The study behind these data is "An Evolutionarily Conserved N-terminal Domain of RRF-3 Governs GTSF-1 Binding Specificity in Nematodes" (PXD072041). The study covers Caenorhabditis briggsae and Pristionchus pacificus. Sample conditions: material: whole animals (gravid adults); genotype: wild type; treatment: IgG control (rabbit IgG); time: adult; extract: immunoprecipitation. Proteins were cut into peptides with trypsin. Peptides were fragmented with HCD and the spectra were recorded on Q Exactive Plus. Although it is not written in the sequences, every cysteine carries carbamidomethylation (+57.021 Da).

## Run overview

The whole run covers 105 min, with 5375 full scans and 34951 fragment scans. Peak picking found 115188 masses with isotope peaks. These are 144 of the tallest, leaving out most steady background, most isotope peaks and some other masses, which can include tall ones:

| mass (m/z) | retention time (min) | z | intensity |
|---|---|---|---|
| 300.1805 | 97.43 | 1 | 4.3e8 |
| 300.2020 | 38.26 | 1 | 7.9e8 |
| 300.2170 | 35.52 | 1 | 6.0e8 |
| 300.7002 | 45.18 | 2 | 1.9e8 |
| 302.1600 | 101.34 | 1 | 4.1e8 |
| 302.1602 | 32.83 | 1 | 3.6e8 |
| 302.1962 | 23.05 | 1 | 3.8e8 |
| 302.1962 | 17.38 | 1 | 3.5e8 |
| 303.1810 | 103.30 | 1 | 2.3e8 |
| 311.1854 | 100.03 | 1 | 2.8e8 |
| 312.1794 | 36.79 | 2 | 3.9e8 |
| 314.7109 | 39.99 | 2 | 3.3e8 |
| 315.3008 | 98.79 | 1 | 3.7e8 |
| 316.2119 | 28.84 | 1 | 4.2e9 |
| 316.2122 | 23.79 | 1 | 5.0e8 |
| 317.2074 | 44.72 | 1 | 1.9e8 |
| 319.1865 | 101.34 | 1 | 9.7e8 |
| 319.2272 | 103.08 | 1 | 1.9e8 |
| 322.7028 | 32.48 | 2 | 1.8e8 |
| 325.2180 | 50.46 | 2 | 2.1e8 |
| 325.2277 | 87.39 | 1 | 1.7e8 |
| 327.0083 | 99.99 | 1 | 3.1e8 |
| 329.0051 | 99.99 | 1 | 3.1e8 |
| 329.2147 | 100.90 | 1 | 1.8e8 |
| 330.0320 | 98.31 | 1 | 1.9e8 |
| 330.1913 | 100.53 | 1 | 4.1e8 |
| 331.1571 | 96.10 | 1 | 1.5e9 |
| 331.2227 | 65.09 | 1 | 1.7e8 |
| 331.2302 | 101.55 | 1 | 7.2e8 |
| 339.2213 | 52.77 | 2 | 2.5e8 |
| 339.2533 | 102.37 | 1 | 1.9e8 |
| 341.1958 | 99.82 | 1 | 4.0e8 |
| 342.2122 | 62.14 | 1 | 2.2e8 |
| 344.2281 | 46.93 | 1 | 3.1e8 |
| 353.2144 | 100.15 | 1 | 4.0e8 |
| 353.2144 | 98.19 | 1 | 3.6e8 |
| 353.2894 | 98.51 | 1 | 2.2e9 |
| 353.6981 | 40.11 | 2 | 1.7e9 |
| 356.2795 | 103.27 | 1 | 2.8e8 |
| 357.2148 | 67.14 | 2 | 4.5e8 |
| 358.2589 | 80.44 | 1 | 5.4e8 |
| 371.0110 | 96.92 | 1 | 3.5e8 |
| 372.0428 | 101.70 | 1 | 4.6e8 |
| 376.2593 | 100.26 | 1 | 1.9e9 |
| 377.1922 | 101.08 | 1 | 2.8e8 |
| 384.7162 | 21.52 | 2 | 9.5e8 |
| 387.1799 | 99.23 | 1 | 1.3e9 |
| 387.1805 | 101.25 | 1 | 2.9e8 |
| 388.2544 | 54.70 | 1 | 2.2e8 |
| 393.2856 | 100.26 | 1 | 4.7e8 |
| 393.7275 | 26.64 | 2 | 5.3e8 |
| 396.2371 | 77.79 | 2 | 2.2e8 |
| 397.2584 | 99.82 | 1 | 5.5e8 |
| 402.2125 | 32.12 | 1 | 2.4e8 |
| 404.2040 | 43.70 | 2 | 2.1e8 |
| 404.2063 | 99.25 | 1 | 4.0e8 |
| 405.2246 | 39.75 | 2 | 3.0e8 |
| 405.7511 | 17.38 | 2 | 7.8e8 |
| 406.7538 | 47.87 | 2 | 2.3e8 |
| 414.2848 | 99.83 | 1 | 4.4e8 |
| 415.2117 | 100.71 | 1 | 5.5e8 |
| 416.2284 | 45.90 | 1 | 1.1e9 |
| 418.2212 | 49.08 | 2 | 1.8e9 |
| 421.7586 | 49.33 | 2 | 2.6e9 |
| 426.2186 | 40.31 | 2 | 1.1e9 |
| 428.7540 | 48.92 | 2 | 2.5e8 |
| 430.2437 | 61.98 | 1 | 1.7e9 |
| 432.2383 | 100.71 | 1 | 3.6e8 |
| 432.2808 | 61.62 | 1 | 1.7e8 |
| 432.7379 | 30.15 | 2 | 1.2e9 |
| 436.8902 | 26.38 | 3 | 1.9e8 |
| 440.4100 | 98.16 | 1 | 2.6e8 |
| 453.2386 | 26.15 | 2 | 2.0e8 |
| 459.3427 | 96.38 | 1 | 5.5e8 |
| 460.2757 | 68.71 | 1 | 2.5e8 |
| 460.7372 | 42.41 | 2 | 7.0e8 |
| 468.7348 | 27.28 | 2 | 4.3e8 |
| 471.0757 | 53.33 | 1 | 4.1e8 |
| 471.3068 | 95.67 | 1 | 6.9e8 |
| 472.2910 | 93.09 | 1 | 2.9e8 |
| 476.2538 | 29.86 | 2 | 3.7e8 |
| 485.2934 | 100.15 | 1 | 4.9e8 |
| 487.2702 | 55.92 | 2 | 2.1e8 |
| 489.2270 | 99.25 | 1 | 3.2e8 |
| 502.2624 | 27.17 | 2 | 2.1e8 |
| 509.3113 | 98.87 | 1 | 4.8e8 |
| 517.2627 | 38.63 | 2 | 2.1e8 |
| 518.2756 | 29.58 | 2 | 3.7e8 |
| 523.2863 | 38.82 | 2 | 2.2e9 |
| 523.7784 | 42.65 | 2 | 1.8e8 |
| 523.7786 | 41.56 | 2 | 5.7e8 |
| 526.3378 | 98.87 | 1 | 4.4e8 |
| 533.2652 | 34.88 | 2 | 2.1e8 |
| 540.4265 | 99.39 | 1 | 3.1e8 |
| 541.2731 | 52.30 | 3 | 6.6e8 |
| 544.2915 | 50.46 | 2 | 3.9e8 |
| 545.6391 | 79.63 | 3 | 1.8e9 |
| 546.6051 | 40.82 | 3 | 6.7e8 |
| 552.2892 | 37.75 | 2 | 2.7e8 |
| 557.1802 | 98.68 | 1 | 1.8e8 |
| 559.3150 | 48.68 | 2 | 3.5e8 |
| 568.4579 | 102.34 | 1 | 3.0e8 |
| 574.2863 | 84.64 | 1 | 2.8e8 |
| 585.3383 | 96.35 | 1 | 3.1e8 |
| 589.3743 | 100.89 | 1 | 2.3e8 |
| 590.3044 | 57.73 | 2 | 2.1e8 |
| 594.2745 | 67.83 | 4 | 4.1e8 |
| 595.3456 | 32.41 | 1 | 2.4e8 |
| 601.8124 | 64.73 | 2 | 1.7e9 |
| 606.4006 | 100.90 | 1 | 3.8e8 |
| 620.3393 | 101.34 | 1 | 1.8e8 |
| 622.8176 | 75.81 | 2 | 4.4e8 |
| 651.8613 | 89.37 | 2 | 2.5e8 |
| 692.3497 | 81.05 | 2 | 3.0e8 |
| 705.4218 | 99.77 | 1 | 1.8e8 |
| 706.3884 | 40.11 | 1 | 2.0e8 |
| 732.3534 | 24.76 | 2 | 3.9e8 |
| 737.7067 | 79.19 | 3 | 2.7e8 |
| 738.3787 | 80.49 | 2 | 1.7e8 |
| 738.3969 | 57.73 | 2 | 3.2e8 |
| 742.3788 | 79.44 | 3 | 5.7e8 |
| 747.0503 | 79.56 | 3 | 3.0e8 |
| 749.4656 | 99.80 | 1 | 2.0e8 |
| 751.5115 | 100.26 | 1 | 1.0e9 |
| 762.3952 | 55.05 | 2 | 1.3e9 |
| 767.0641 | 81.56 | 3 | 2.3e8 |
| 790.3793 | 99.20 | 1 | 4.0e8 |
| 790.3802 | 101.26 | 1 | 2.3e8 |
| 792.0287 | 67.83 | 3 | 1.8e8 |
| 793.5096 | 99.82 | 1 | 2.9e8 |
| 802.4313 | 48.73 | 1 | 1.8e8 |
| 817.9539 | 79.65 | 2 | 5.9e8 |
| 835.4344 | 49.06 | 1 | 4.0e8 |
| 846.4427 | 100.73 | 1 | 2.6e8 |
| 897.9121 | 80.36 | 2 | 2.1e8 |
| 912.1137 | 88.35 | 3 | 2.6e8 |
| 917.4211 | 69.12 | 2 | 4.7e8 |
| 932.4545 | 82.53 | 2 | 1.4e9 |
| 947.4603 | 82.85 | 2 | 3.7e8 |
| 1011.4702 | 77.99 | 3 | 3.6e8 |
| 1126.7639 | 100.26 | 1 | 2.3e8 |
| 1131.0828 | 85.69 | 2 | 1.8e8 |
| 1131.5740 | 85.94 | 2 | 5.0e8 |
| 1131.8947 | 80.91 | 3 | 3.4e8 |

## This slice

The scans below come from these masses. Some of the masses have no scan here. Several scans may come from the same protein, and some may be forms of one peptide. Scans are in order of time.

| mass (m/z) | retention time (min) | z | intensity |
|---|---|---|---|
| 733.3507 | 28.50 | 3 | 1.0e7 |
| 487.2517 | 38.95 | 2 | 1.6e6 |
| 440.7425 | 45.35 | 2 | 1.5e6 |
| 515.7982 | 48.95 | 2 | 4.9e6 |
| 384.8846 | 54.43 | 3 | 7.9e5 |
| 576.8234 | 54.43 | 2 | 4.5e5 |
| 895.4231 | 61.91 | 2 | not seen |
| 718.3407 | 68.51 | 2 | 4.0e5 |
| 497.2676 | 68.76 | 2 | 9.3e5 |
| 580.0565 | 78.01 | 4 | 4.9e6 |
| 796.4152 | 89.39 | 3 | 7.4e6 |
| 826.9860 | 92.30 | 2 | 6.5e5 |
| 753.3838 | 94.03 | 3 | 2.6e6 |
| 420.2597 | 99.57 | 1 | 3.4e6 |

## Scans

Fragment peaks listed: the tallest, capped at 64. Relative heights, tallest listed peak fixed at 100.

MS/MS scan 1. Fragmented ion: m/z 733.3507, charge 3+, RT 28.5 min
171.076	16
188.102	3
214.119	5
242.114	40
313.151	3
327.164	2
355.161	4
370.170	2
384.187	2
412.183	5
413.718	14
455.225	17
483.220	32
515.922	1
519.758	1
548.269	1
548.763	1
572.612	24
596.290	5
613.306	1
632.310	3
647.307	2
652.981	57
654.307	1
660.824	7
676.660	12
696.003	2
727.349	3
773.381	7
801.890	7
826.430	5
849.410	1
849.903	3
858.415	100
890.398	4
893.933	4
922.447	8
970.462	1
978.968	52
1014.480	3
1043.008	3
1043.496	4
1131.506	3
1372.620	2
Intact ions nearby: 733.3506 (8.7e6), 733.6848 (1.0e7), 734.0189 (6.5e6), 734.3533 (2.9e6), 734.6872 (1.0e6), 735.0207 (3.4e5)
Putative peptide: unassigned

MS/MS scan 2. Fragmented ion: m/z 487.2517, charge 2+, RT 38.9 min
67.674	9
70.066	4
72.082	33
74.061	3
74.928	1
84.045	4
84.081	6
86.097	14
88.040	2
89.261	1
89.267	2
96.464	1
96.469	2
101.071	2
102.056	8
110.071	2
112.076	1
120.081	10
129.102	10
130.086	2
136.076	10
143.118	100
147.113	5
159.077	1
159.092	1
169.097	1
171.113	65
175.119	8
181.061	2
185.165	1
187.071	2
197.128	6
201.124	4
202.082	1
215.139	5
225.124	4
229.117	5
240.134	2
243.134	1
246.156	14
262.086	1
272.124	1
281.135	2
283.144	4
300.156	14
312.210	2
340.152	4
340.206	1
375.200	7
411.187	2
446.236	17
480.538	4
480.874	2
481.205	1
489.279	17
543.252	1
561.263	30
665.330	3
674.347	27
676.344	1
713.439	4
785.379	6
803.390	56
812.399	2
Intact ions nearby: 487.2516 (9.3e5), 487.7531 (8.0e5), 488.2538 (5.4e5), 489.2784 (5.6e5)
Putative peptide: AVELDAEAR (firm, 99%)
Protein: Stl-1 (WBGene00096037, A0A2A6BW38, Pristionchus pacificus)
Interpreted peaks:
67.674	9	none
70.066	4	none
72.082	33	Imm-V
74.061	3	none
74.928	1	none
84.045	4	Imm-E-H2O
84.081	6	none
86.097	14	Imm-L/I
88.040	2	Imm-D
89.261	1	none
89.267	2	none
96.464	1	none
96.469	2	none
101.071	2	none
102.056	8	Imm-E
110.071	2	none
112.076	1	none
120.081	10	none
129.102	10	none
130.086	2	none
136.076	10	none
143.118	100	a_2
147.113	5	none
159.077	1	internal-DA-CO
159.092	1	none
169.097	1	none
171.113	65	b_2
175.119	8	y_1
181.061	2	none
185.165	1	none
187.071	2	internal-DA
197.128	6	none
201.124	4	internal-VE-CO
202.082	1	none
215.139	5	internal-EL-CO
225.124	4	internal-EL-H2O
229.117	5	internal-VE
240.134	2	none
243.134	1	internal-EL
246.156	14	y_2
262.086	1	none
272.124	1	internal-AEA
281.135	2	y_5++
283.144	4	none
300.156	14	b_3
312.210	2	none
340.152	4	none
340.206	1	none
375.200	7	y_3
411.187	2	none
446.236	17	y_4
480.538	4	none
480.874	2	none
481.205	1	none
489.279	17	none
543.252	1	y_5-H2O
561.263	30	y_5
665.330	3	none
674.347	27	y_6
676.344	1	none
713.439	4	none
785.379	6	y_7-H2O
803.390	56	y_7
812.399	2	none

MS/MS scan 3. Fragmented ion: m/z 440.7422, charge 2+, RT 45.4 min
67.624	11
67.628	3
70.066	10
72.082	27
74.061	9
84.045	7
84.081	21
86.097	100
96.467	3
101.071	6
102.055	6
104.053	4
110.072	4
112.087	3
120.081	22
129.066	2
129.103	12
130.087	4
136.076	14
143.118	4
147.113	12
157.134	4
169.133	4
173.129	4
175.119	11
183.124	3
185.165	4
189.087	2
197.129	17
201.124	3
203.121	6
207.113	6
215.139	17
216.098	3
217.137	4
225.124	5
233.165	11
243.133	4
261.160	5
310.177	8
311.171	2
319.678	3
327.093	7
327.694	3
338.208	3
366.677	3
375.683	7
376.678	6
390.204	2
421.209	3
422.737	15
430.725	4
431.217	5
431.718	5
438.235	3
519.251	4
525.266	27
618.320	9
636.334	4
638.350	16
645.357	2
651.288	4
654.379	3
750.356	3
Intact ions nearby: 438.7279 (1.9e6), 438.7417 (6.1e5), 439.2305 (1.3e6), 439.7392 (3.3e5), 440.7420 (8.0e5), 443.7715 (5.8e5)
Putative peptide: ELLSQYK (good, 90%)
Protein: Signal recognition particle 54 kDa protein (WBGene00106862, A0A2A6CB05, Pristionchus pacificus)
Interpreted peaks:
67.624	11	none
67.628	3	none
70.066	10	none
72.082	27	none
74.061	9	none
84.045	7	Imm-E-H2O
84.081	21	Imm-K-NH3
86.097	100	Imm-L/I
96.467	3	none
101.071	6	Imm-Q
102.055	6	a_1
104.053	4	none
110.072	4	none
112.087	3	none
120.081	22	none
129.066	2	none
129.103	12	y_1-H2O
130.087	4	y_1-NH3
136.076	14	Imm-Y
143.118	4	none
147.113	12	y_1
157.134	4	none
169.133	4	none
173.129	4	internal-LS-CO
175.119	11	none
183.124	3	none
185.165	4	none
189.087	2	none
197.129	17	none
201.124	3	internal-LS
203.121	6	none
207.113	6	none
215.139	17	a_2
216.098	3	internal-SQ
217.137	4	none
225.124	5	b_2-H2O
233.165	11	none
243.133	4	b_2
261.160	5	none
310.177	8	y_2
311.171	2	none
319.678	3	y_5++
327.093	7	none
327.694	3	none
338.208	3	b_3-H2O
366.677	3	none
375.683	7	none
376.678	6	none
390.204	2	none
421.209	3	y_3-NH3
422.737	15	none
430.725	4	none
431.217	5	none
431.718	5	none
438.235	3	y_3
519.251	4	none
525.266	27	y_4
618.320	9	none
636.334	4	none
638.350	16	y_5
645.357	2	none
651.288	4	none
654.379	3	none
750.356	3	none

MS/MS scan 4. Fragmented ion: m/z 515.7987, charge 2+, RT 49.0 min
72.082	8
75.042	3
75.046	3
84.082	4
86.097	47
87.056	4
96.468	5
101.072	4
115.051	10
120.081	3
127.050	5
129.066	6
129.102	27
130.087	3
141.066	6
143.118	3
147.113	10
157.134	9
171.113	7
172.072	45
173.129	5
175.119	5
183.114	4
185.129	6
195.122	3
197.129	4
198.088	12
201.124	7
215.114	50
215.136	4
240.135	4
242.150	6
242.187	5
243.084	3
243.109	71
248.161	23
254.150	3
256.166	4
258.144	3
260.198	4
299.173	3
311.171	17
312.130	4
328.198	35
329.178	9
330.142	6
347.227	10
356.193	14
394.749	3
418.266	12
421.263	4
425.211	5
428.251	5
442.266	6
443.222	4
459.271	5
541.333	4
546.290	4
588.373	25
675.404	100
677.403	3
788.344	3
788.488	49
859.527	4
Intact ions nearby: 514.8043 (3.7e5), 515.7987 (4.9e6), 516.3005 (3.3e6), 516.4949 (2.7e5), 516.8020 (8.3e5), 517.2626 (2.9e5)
Putative peptide: GGGALSAVAVTK (firm, 99%)
Protein: Signal recognition particle 54 kDa protein (WBGene00106862, A0A2A6CB05, Pristionchus pacificus)
Interpreted peaks:
72.082	8	Imm-V
75.042	3	none
75.046	3	none
84.082	4	Imm-K-NH3
86.097	47	Imm-L/I
87.056	4	a_2
96.468	5	none
101.072	4	internal-GA-CO
115.051	10	b_2
120.081	3	none
127.050	5	none
129.066	6	internal-GA
129.102	27	y_1-H2O
130.087	3	y_1-NH3
141.066	6	none
143.118	3	internal-AV-CO
147.113	10	y_1
157.134	9	internal-AL-CO
171.113	7	internal-AV
172.072	45	b_3
173.129	5	internal-LS-CO
175.119	5	none
183.114	4	internal-LS-H2O
185.129	6	internal-AL
195.122	3	none
197.129	4	none
198.088	12	none
201.124	7	internal-LS
215.114	50	a_4
215.136	4	none
240.135	4	internal-SAV-H2O
242.150	6	internal-GAL
242.187	5	none
243.084	3	none
243.109	71	b_4
248.161	23	y_2
254.150	3	none
256.166	4	none
258.144	3	internal-SAV
260.198	4	none
299.173	3	internal-GGAL
311.171	17	none
312.130	4	none
328.198	35	a_5
329.178	9	none
330.142	6	none
347.227	10	y_3
356.193	14	b_5
394.749	3	y_8++
418.266	12	y_4
421.263	4	y_9-H2O++
425.211	5	b_6-H2O
428.251	5	none
442.266	6	none
443.222	4	b_6
459.271	5	none
541.333	4	none
546.290	4	none
588.373	25	y_6
675.404	100	y_7
677.403	3	none
788.344	3	none
788.488	49	y_8
859.527	4	y_9

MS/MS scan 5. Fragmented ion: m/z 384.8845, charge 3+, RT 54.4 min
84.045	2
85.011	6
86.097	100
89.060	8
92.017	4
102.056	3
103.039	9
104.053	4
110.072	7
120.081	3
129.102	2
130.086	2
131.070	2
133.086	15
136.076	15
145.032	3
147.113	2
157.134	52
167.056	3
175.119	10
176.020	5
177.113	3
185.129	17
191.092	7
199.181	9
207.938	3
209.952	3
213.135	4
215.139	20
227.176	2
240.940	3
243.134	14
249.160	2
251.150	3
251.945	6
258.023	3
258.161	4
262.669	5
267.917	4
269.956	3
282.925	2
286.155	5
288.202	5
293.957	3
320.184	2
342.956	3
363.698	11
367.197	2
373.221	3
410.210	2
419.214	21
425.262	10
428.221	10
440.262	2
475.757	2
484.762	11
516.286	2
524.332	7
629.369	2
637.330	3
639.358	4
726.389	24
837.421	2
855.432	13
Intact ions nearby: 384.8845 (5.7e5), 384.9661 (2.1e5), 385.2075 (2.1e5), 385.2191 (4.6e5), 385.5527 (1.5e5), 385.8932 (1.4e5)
Putative peptide: ALIESDVHIR (firm, 99%)
Protein: Signal recognition particle 54 kDa protein (WBGene00106862, A0A2A6CB05, Pristionchus pacificus)
Interpreted peaks:
84.045	2	Imm-E-H2O
85.011	6	none
86.097	100	Imm-L/I
89.060	8	none
92.017	4	none
102.056	3	Imm-E
103.039	9	none
104.053	4	none
110.072	7	Imm-H
120.081	3	none
129.102	2	none
130.086	2	none
131.070	2	none
133.086	15	none
136.076	15	none
145.032	3	none
147.113	2	none
157.134	52	a_2
167.056	3	none
175.119	10	y_1
176.020	5	none
177.113	3	none
185.129	17	b_2
191.092	7	none
199.181	9	internal-LI-CO
207.938	3	none
209.952	3	none
213.135	4	y_3++
215.139	20	internal-IE-CO
227.176	2	internal-LI
240.940	3	none
243.134	14	internal-IE
249.160	2	none
251.150	3	internal-HI
251.945	6	none
258.023	3	none
258.161	4	none
262.669	5	y_4++
267.917	4	none
269.956	3	none
282.925	2	none
286.155	5	none
288.202	5	y_2
293.957	3	none
320.184	2	y_5++
342.956	3	none
363.698	11	y_6++
367.197	2	none
373.221	3	none
410.210	2	none
419.214	21	y_7-H2O++
425.262	10	y_3
428.221	10	y_7++
440.262	2	none
475.757	2	y_8-H2O++
484.762	11	y_8++
516.286	2	none
524.332	7	y_4
629.369	2	none
637.330	3	none
639.358	4	y_5
726.389	24	y_6
837.421	2	y_7-H2O
855.432	13	y_7

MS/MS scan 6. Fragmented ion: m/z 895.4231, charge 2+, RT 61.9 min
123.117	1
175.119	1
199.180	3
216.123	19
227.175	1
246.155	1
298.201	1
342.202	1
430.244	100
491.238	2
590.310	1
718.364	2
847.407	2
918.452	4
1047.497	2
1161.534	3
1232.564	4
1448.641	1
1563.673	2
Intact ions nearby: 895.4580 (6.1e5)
Putative peptide: ILDSEANEAEQVNMAR (firm, 99%)
Protein: Stl-1 (WBGene00096037, A0A2A6BW38, Pristionchus pacificus)
Interpreted peaks:
123.117	1	none
175.119	1	y_1
199.180	3	a_2
216.123	19	none
227.175	1	b_2
246.155	1	y_2
298.201	1	none
342.202	1	b_3
430.244	100	none
491.238	2	y_4
590.310	1	y_5
718.364	2	y_6
847.407	2	y_7
918.452	4	y_8
1047.497	2	y_9
1161.534	3	y_10
1232.564	4	y_11
1448.641	1	y_13
1563.673	2	y_14

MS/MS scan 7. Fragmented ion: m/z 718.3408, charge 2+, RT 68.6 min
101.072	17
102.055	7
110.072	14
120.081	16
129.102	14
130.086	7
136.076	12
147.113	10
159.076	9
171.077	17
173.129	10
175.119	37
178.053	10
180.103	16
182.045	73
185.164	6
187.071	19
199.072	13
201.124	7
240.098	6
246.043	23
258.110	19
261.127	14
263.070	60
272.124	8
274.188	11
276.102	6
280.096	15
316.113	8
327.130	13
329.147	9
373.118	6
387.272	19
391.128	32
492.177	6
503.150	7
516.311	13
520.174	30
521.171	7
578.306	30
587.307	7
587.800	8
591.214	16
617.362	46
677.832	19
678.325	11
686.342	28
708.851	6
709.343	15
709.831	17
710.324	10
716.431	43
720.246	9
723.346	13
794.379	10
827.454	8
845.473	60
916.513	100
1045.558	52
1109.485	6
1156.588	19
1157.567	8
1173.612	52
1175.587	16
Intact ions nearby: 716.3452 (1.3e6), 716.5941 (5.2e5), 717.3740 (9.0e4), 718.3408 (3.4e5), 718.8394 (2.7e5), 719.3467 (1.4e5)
Putative peptide: DM(ox)QEAEVTELVR (firm, 99%)
Protein: Stl-1 (WBGene00096037, A0A2A6BW38, Pristionchus pacificus)
Interpreted peaks:
101.072	17	Imm-Q
102.055	7	Imm-E
110.072	14	none
120.081	16	none
129.102	14	none
130.086	7	none
136.076	12	none
147.113	10	none
159.076	9	none
171.077	17	none
173.129	10	internal-VT-CO
175.119	37	y_1
178.053	10	none
180.103	16	none
182.045	73	none
185.164	6	none
187.071	19	none
199.072	13	b_2-CH4SO
201.124	7	internal-VT
240.098	6	internal-QE-H2O
246.043	23	none
258.110	19	internal-QE
261.127	14	none
263.070	60	b_2
272.124	8	none
274.188	11	y_2
276.102	6	internal-M(ox)Q
280.096	15	none
316.113	8	none
327.130	13	b_3-CH4SO
329.147	9	internal-QEA
373.118	6	b_3-H2O
387.272	19	y_3
391.128	32	b_3
492.177	6	a_4
503.150	7	b_4-NH3
516.311	13	y_4
520.174	30	b_4
521.171	7	none
578.306	30	y_10-H2O++
587.307	7	y_10++
587.800	8	none
591.214	16	b_5
617.362	46	y_5
677.832	19	none
678.325	11	none
686.342	28	precursor-CH4SO++
708.851	6	none
709.343	15	precursor-H2O++
709.831	17	precursor-NH3++
710.324	10	none
716.431	43	y_6
720.246	9	b_6
723.346	13	none
794.379	10	none
827.454	8	none
845.473	60	y_7
916.513	100	y_8
1045.558	52	y_9
1109.485	6	none
1156.588	19	y_10-NH3
1157.567	8	none
1173.612	52	y_10
1175.587	16	none

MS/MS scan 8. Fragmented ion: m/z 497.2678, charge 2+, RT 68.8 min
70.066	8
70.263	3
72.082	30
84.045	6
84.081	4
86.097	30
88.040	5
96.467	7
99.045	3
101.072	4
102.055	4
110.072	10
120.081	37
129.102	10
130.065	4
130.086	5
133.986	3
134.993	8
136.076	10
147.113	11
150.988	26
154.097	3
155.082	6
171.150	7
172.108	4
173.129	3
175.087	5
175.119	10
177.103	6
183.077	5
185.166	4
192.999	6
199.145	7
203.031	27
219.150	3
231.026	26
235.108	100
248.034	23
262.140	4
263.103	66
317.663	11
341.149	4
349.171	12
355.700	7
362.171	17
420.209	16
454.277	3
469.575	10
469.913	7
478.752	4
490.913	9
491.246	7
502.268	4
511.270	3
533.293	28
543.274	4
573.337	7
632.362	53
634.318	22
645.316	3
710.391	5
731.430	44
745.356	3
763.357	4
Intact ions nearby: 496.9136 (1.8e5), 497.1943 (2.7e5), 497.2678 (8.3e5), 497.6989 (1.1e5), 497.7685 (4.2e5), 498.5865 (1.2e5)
Putative peptide: DFVVLASDK (firm, 99%)
Protein: Stl-1 (WBGene00096037, A0A2A6BW38, Pristionchus pacificus)
Interpreted peaks:
70.066	8	none
70.263	3	none
72.082	30	Imm-V
84.045	6	none
84.081	4	Imm-K-NH3
86.097	30	Imm-L/I
88.040	5	a_1
96.467	7	none
99.045	3	none
101.072	4	none
102.055	4	none
110.072	10	none
120.081	37	Imm-F
129.102	10	y_1-H2O
130.065	4	none
130.086	5	y_1-NH3
133.986	3	none
134.993	8	none
136.076	10	none
147.113	11	y_1
150.988	26	none
154.097	3	none
155.082	6	none
171.150	7	internal-VV-CO
172.108	4	none
173.129	3	none
175.087	5	none
175.119	10	none
177.103	6	none
183.077	5	none
185.166	4	none
192.999	6	none
199.145	7	internal-VV
203.031	27	none
219.150	3	none
231.026	26	none
235.108	100	a_2
248.034	23	none
262.140	4	y_2
263.103	66	b_2
317.663	11	none
341.149	4	none
349.171	12	y_3
355.700	7	none
362.171	17	b_3
420.209	16	y_4
454.277	3	none
469.575	10	none
469.913	7	none
478.752	4	none
490.913	9	none
491.246	7	none
502.268	4	none
511.270	3	none
533.293	28	y_5
543.274	4	none
573.337	7	none
632.362	53	y_6
634.318	22	none
645.316	3	none
710.391	5	none
731.430	44	y_7
745.356	3	none
763.357	4	none

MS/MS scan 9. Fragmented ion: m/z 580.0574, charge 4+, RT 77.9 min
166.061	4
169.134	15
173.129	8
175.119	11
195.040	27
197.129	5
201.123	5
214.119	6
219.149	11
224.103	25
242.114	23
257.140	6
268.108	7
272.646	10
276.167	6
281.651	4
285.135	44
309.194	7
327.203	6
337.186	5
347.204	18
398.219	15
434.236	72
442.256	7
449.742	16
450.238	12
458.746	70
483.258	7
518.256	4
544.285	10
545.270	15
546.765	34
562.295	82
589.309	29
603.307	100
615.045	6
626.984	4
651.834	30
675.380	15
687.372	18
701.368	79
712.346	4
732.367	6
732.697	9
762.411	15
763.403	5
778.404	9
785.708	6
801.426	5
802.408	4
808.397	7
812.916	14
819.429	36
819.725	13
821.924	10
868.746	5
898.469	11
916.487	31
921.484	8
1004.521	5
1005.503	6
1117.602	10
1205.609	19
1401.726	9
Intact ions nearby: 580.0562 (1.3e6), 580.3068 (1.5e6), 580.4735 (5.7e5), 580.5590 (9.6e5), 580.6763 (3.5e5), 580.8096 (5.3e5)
Putative peptide: FHLDAQVSHGLPVPGSLQSATR (firm, 99%)
Protein: Vitellogenin domain-containing protein (WBGene00100067, A0A2A6B338, Pristionchus pacificus)
Interpreted peaks:
166.061	4	none
169.134	15	internal-PV-CO
173.129	8	internal-SL-CO
175.119	11	y_1
195.040	27	none
197.129	5	internal-PV
201.123	5	internal-SL
214.119	6	none
219.149	11	none
224.103	25	internal-PGS-H2O
242.114	23	internal-PGS
257.140	6	a_2
268.108	7	none
272.646	10	y_5-H2O++
276.167	6	y_2
281.651	4	y_5++
285.135	44	b_2
309.194	7	none
327.203	6	none
337.186	5	none
347.204	18	y_3
398.219	15	b_3
434.236	72	y_4
442.256	7	none
449.742	16	y_9-H2O++
450.238	12	y_9-NH3++
458.746	70	y_9++
483.258	7	internal-PGSLQ
518.256	4	b_9++
544.285	10	y_5-H2O
545.270	15	y_5-NH3
546.765	34	b_10++
562.295	82	y_5
589.309	29	none
603.307	100	b_11++
615.045	6	none
626.984	4	none
651.834	30	b_12++
675.380	15	y_6
687.372	18	none
701.368	79	b_13++
712.346	4	b_6
732.367	6	none
732.697	9	none
762.411	15	y_7
763.403	5	none
778.404	9	b_15++
785.708	6	none
801.426	5	y_8-H2O
802.408	4	y_8-NH3
808.397	7	none
812.916	14	b_16-H2O++
819.429	36	y_8
819.725	13	none
821.924	10	b_16++
868.746	5	none
898.469	11	y_9-H2O
916.487	31	y_9
921.484	8	none
1004.521	5	none
1005.503	6	none
1117.602	10	none
1205.609	19	b_11
1401.726	9	b_13

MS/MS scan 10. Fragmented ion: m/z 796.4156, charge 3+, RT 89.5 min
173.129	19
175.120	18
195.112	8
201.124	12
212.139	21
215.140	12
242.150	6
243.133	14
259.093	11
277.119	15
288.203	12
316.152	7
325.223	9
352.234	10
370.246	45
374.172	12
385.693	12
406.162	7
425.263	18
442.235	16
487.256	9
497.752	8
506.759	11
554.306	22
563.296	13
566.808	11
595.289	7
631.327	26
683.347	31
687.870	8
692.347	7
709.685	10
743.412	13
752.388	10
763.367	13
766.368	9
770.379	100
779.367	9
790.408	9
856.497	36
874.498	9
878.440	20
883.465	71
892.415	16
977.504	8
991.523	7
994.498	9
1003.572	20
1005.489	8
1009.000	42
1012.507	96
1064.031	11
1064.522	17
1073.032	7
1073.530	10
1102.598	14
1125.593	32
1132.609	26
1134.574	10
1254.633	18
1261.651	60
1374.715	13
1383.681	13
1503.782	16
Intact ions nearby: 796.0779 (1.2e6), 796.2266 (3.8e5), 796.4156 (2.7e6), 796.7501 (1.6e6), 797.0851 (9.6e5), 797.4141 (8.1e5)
Putative peptide: KIQPFELFEEIELSEEHLR via the M+1 peak (firm, 99%)
Protein: Vitellogenin domain-containing protein (WBGene00100067, A0A2A6B338, Pristionchus pacificus)
Interpreted peaks:
173.129	19	internal-LS-CO
175.120	18	y_1
195.112	8	none
201.124	12	internal-LS
212.139	21	none
215.140	12	internal-EL-CO
242.150	6	internal-IQ
243.133	14	internal-EL
259.093	11	internal-EE
277.119	15	internal-FE
288.203	12	y_2
316.152	7	none
325.223	9	none
352.234	10	b_3-H2O
370.246	45	b_3
374.172	12	internal-PFE
385.693	12	y_6++
406.162	7	internal-FEE
425.263	18	y_3
442.235	16	y_7++
487.256	9	internal-PFEL
497.752	8	y_8-H2O++
506.759	11	y_8++
554.306	22	y_4
563.296	13	y_9++
566.808	11	b_9++
595.289	7	none
631.327	26	b_10++
683.347	31	y_5
687.870	8	b_11++
692.347	7	y_11++
709.685	10	none
743.412	13	b_6
752.388	10	b_12++
763.367	13	internal-PFELFE
766.368	9	none
770.379	100	y_6
779.367	9	none
790.408	9	precursor-NH3+++
856.497	36	b_7
874.498	9	none
878.440	20	none
883.465	71	y_7
892.415	16	none
977.504	8	none
991.523	7	none
994.498	9	y_8-H2O
1003.572	20	b_8
1005.489	8	none
1009.000	42	y_16++
1012.507	96	y_8
1064.031	11	y_17-H2O++
1064.522	17	y_17-NH3++
1073.032	7	y_17++
1073.530	10	y_17++ 13C
1102.598	14	none
1125.593	32	y_9
1132.609	26	b_9
1134.574	10	none
1254.633	18	y_10
1261.651	60	b_10
1374.715	13	none
1383.681	13	y_11
1503.782	16	b_12

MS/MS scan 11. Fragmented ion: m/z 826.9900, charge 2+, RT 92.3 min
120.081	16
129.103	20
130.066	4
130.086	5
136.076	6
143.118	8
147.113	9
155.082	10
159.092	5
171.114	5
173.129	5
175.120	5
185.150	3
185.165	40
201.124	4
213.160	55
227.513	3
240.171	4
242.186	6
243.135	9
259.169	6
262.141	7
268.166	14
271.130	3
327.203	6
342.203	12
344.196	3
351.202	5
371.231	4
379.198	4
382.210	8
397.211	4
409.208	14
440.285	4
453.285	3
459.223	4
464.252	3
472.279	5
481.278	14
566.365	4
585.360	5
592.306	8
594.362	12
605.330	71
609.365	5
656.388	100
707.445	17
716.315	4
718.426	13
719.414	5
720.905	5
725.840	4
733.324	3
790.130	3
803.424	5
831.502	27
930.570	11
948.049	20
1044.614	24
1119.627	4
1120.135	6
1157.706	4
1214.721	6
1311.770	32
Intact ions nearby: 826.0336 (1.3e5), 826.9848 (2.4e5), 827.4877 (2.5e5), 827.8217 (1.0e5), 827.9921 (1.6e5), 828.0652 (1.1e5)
Putative peptide: VLEPGINVLIPVFDK (firm, 99%)
Protein: Stl-1 (WBGene00096037, A0A2A6BW38, Pristionchus pacificus)
Interpreted peaks:
120.081	16	Imm-F
129.103	20	y_1-H2O
130.066	4	none
130.086	5	y_1-NH3
136.076	6	none
143.118	8	internal-GI-CO
147.113	9	y_1
155.082	10	internal-PG
159.092	5	none
171.114	5	internal-GI
173.129	5	none
175.120	5	none
185.150	3	none
185.165	40	a_2
201.124	4	none
213.160	55	b_2
227.513	3	none
240.171	4	none
242.186	6	none
243.135	9	internal-LE
259.169	6	none
262.141	7	y_2
268.166	14	internal-PGI
271.130	3	none
327.203	6	internal-INV
342.203	12	b_3
344.196	3	internal-PVF
351.202	5	none
371.231	4	none
379.198	4	none
382.210	8	internal-PGIN
397.211	4	internal-LEPG
409.208	14	y_3
440.285	4	internal-INVL
453.285	3	none
459.223	4	internal-PVFD
464.252	3	none
472.279	5	none
481.278	14	internal-PGINV
566.365	4	none
585.360	5	none
592.306	8	none
594.362	12	internal-PGINVL
605.330	71	y_5
609.365	5	b_6
656.388	100	y_12++
707.445	17	none
716.315	4	none
718.426	13	y_6
719.414	5	none
720.905	5	y_13++
725.840	4	none
733.324	3	none
790.130	3	none
803.424	5	none
831.502	27	y_7
930.570	11	y_8
948.049	20	none
1044.614	24	y_9
1119.627	4	none
1120.135	6	none
1157.706	4	y_10
1214.721	6	y_11
1311.770	32	y_12

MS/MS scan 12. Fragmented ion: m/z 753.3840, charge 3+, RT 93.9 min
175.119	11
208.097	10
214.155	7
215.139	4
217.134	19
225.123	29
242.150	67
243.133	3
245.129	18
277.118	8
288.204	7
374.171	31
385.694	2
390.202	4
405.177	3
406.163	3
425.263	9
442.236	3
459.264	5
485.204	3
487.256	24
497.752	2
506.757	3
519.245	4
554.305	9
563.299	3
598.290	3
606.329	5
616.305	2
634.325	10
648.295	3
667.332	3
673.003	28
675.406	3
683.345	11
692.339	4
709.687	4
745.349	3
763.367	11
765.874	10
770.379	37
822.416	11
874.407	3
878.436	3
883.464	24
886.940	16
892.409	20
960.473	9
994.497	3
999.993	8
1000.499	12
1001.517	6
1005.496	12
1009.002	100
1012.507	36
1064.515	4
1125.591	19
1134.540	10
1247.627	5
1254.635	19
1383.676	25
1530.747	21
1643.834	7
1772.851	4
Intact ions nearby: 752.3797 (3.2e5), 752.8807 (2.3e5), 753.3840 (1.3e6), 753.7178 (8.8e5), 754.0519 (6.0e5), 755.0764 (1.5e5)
Putative peptide: IQPFELFEEIELSEEHLR (firm, 99%)
Protein: Vitellogenin domain-containing protein (WBGene00100067, A0A2A6B338, Pristionchus pacificus)
Interpreted peaks:
175.119	11	y_1
208.097	10	none
214.155	7	a_2
215.139	4	internal-EL-CO
217.134	19	internal-PF-CO
225.123	29	b_2-NH3
242.150	67	b_2
243.133	3	internal-EL
245.129	18	internal-PF
277.118	8	internal-FE
288.204	7	y_2
374.171	31	internal-PFE
385.694	2	y_6++
390.202	4	internal-FEL
405.177	3	none
406.163	3	internal-FEE
425.263	9	y_3
442.236	3	y_7++
459.264	5	none
485.204	3	none
487.256	24	internal-PFEL
497.752	2	y_8-H2O++
506.757	3	y_8++
519.245	4	internal-ELFE
554.305	9	y_4
563.299	3	y_9++
598.290	3	b_5-NH3
606.329	5	none
616.305	2	none
634.325	10	internal-PFELF
648.295	3	none
667.332	3	none
673.003	28	y_16+++
675.406	3	none
683.345	11	y_5
692.339	4	y_11++
709.687	4	none
745.349	3	none
763.367	11	internal-PFELFE
765.874	10	y_12++
770.379	37	y_6
822.416	11	y_13++
874.407	3	none
878.436	3	none
883.464	24	y_7
886.940	16	y_14++
892.409	20	none
960.473	9	y_15++
994.497	3	y_8-H2O
999.993	8	y_16-H2O++
1000.499	12	y_16-H2O++ 13C
1001.517	6	none
1005.496	12	none
1009.002	100	y_16++
1012.507	36	y_8
1064.515	4	y_17-NH3++
1125.591	19	y_9
1134.540	10	none
1247.627	5	none
1254.635	19	y_10
1383.676	25	y_11
1530.747	21	y_12
1643.834	7	y_13
1772.851	4	none

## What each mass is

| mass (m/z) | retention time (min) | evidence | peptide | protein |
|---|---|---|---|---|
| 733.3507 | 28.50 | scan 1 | no label | - |
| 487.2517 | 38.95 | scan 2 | AVELDAEAR | Stl-1 (A0A2A6BW38) |
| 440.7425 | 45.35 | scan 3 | ELLSQYK | Signal recognition particle 54 kDa protein (A0A2A6CB05) |
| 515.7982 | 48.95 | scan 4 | GGGALSAVAVTK | Signal recognition particle 54 kDa protein (A0A2A6CB05) |
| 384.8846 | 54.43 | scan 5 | ALIESDVHIR | Signal recognition particle 54 kDa protein (A0A2A6CB05) |
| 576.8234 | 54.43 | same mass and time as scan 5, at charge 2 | ALIESDVHIR | Signal recognition particle 54 kDa protein (A0A2A6CB05) |
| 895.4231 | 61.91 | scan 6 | ILDSEANEAEQVNMAR | Stl-1 (A0A2A6BW38) |
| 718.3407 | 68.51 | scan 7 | DM(ox)QEAEVTELVR | Stl-1 (A0A2A6BW38) |
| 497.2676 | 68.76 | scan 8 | DFVVLASDK | Stl-1 (A0A2A6BW38) |
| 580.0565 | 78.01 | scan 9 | FHLDAQVSHGLPVPGSLQSATR | Vitellogenin domain-containing protein (A0A2A6B338) |
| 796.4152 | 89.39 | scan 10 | KIQPFELFEEIELSEEHLR via the M+1 peak | Vitellogenin domain-containing protein (A0A2A6B338) |
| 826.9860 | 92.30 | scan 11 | VLEPGINVLIPVFDK | Stl-1 (A0A2A6BW38) |
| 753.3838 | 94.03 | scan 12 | IQPFELFEEIELSEEHLR | Vitellogenin domain-containing protein (A0A2A6B338) |
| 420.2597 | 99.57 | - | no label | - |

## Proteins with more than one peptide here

- Scans 2, 6, 7, 8 and 11: 5 peptides of Stl-1 (WBGene00096037, A0A2A6BW38, Pristionchus pacificus). These scans cover residues 311-319, 452-463, 553-567, 721-736 and 741-749 of its 818 residues.
- Scans 3, 4 and 5: 3 peptides of Signal recognition particle 54 kDa protein (WBGene00106862, A0A2A6CB05, Pristionchus pacificus). These scans cover residues 38-47, 256-267 and 419-425 of its 502 residues.
- Scans 9, 10 and 12: 3 peptides of Vitellogenin domain-containing protein (WBGene00100067, A0A2A6B338, Pristionchus pacificus). These scans cover residues 45-66 and 103-121 of its 1195 residues.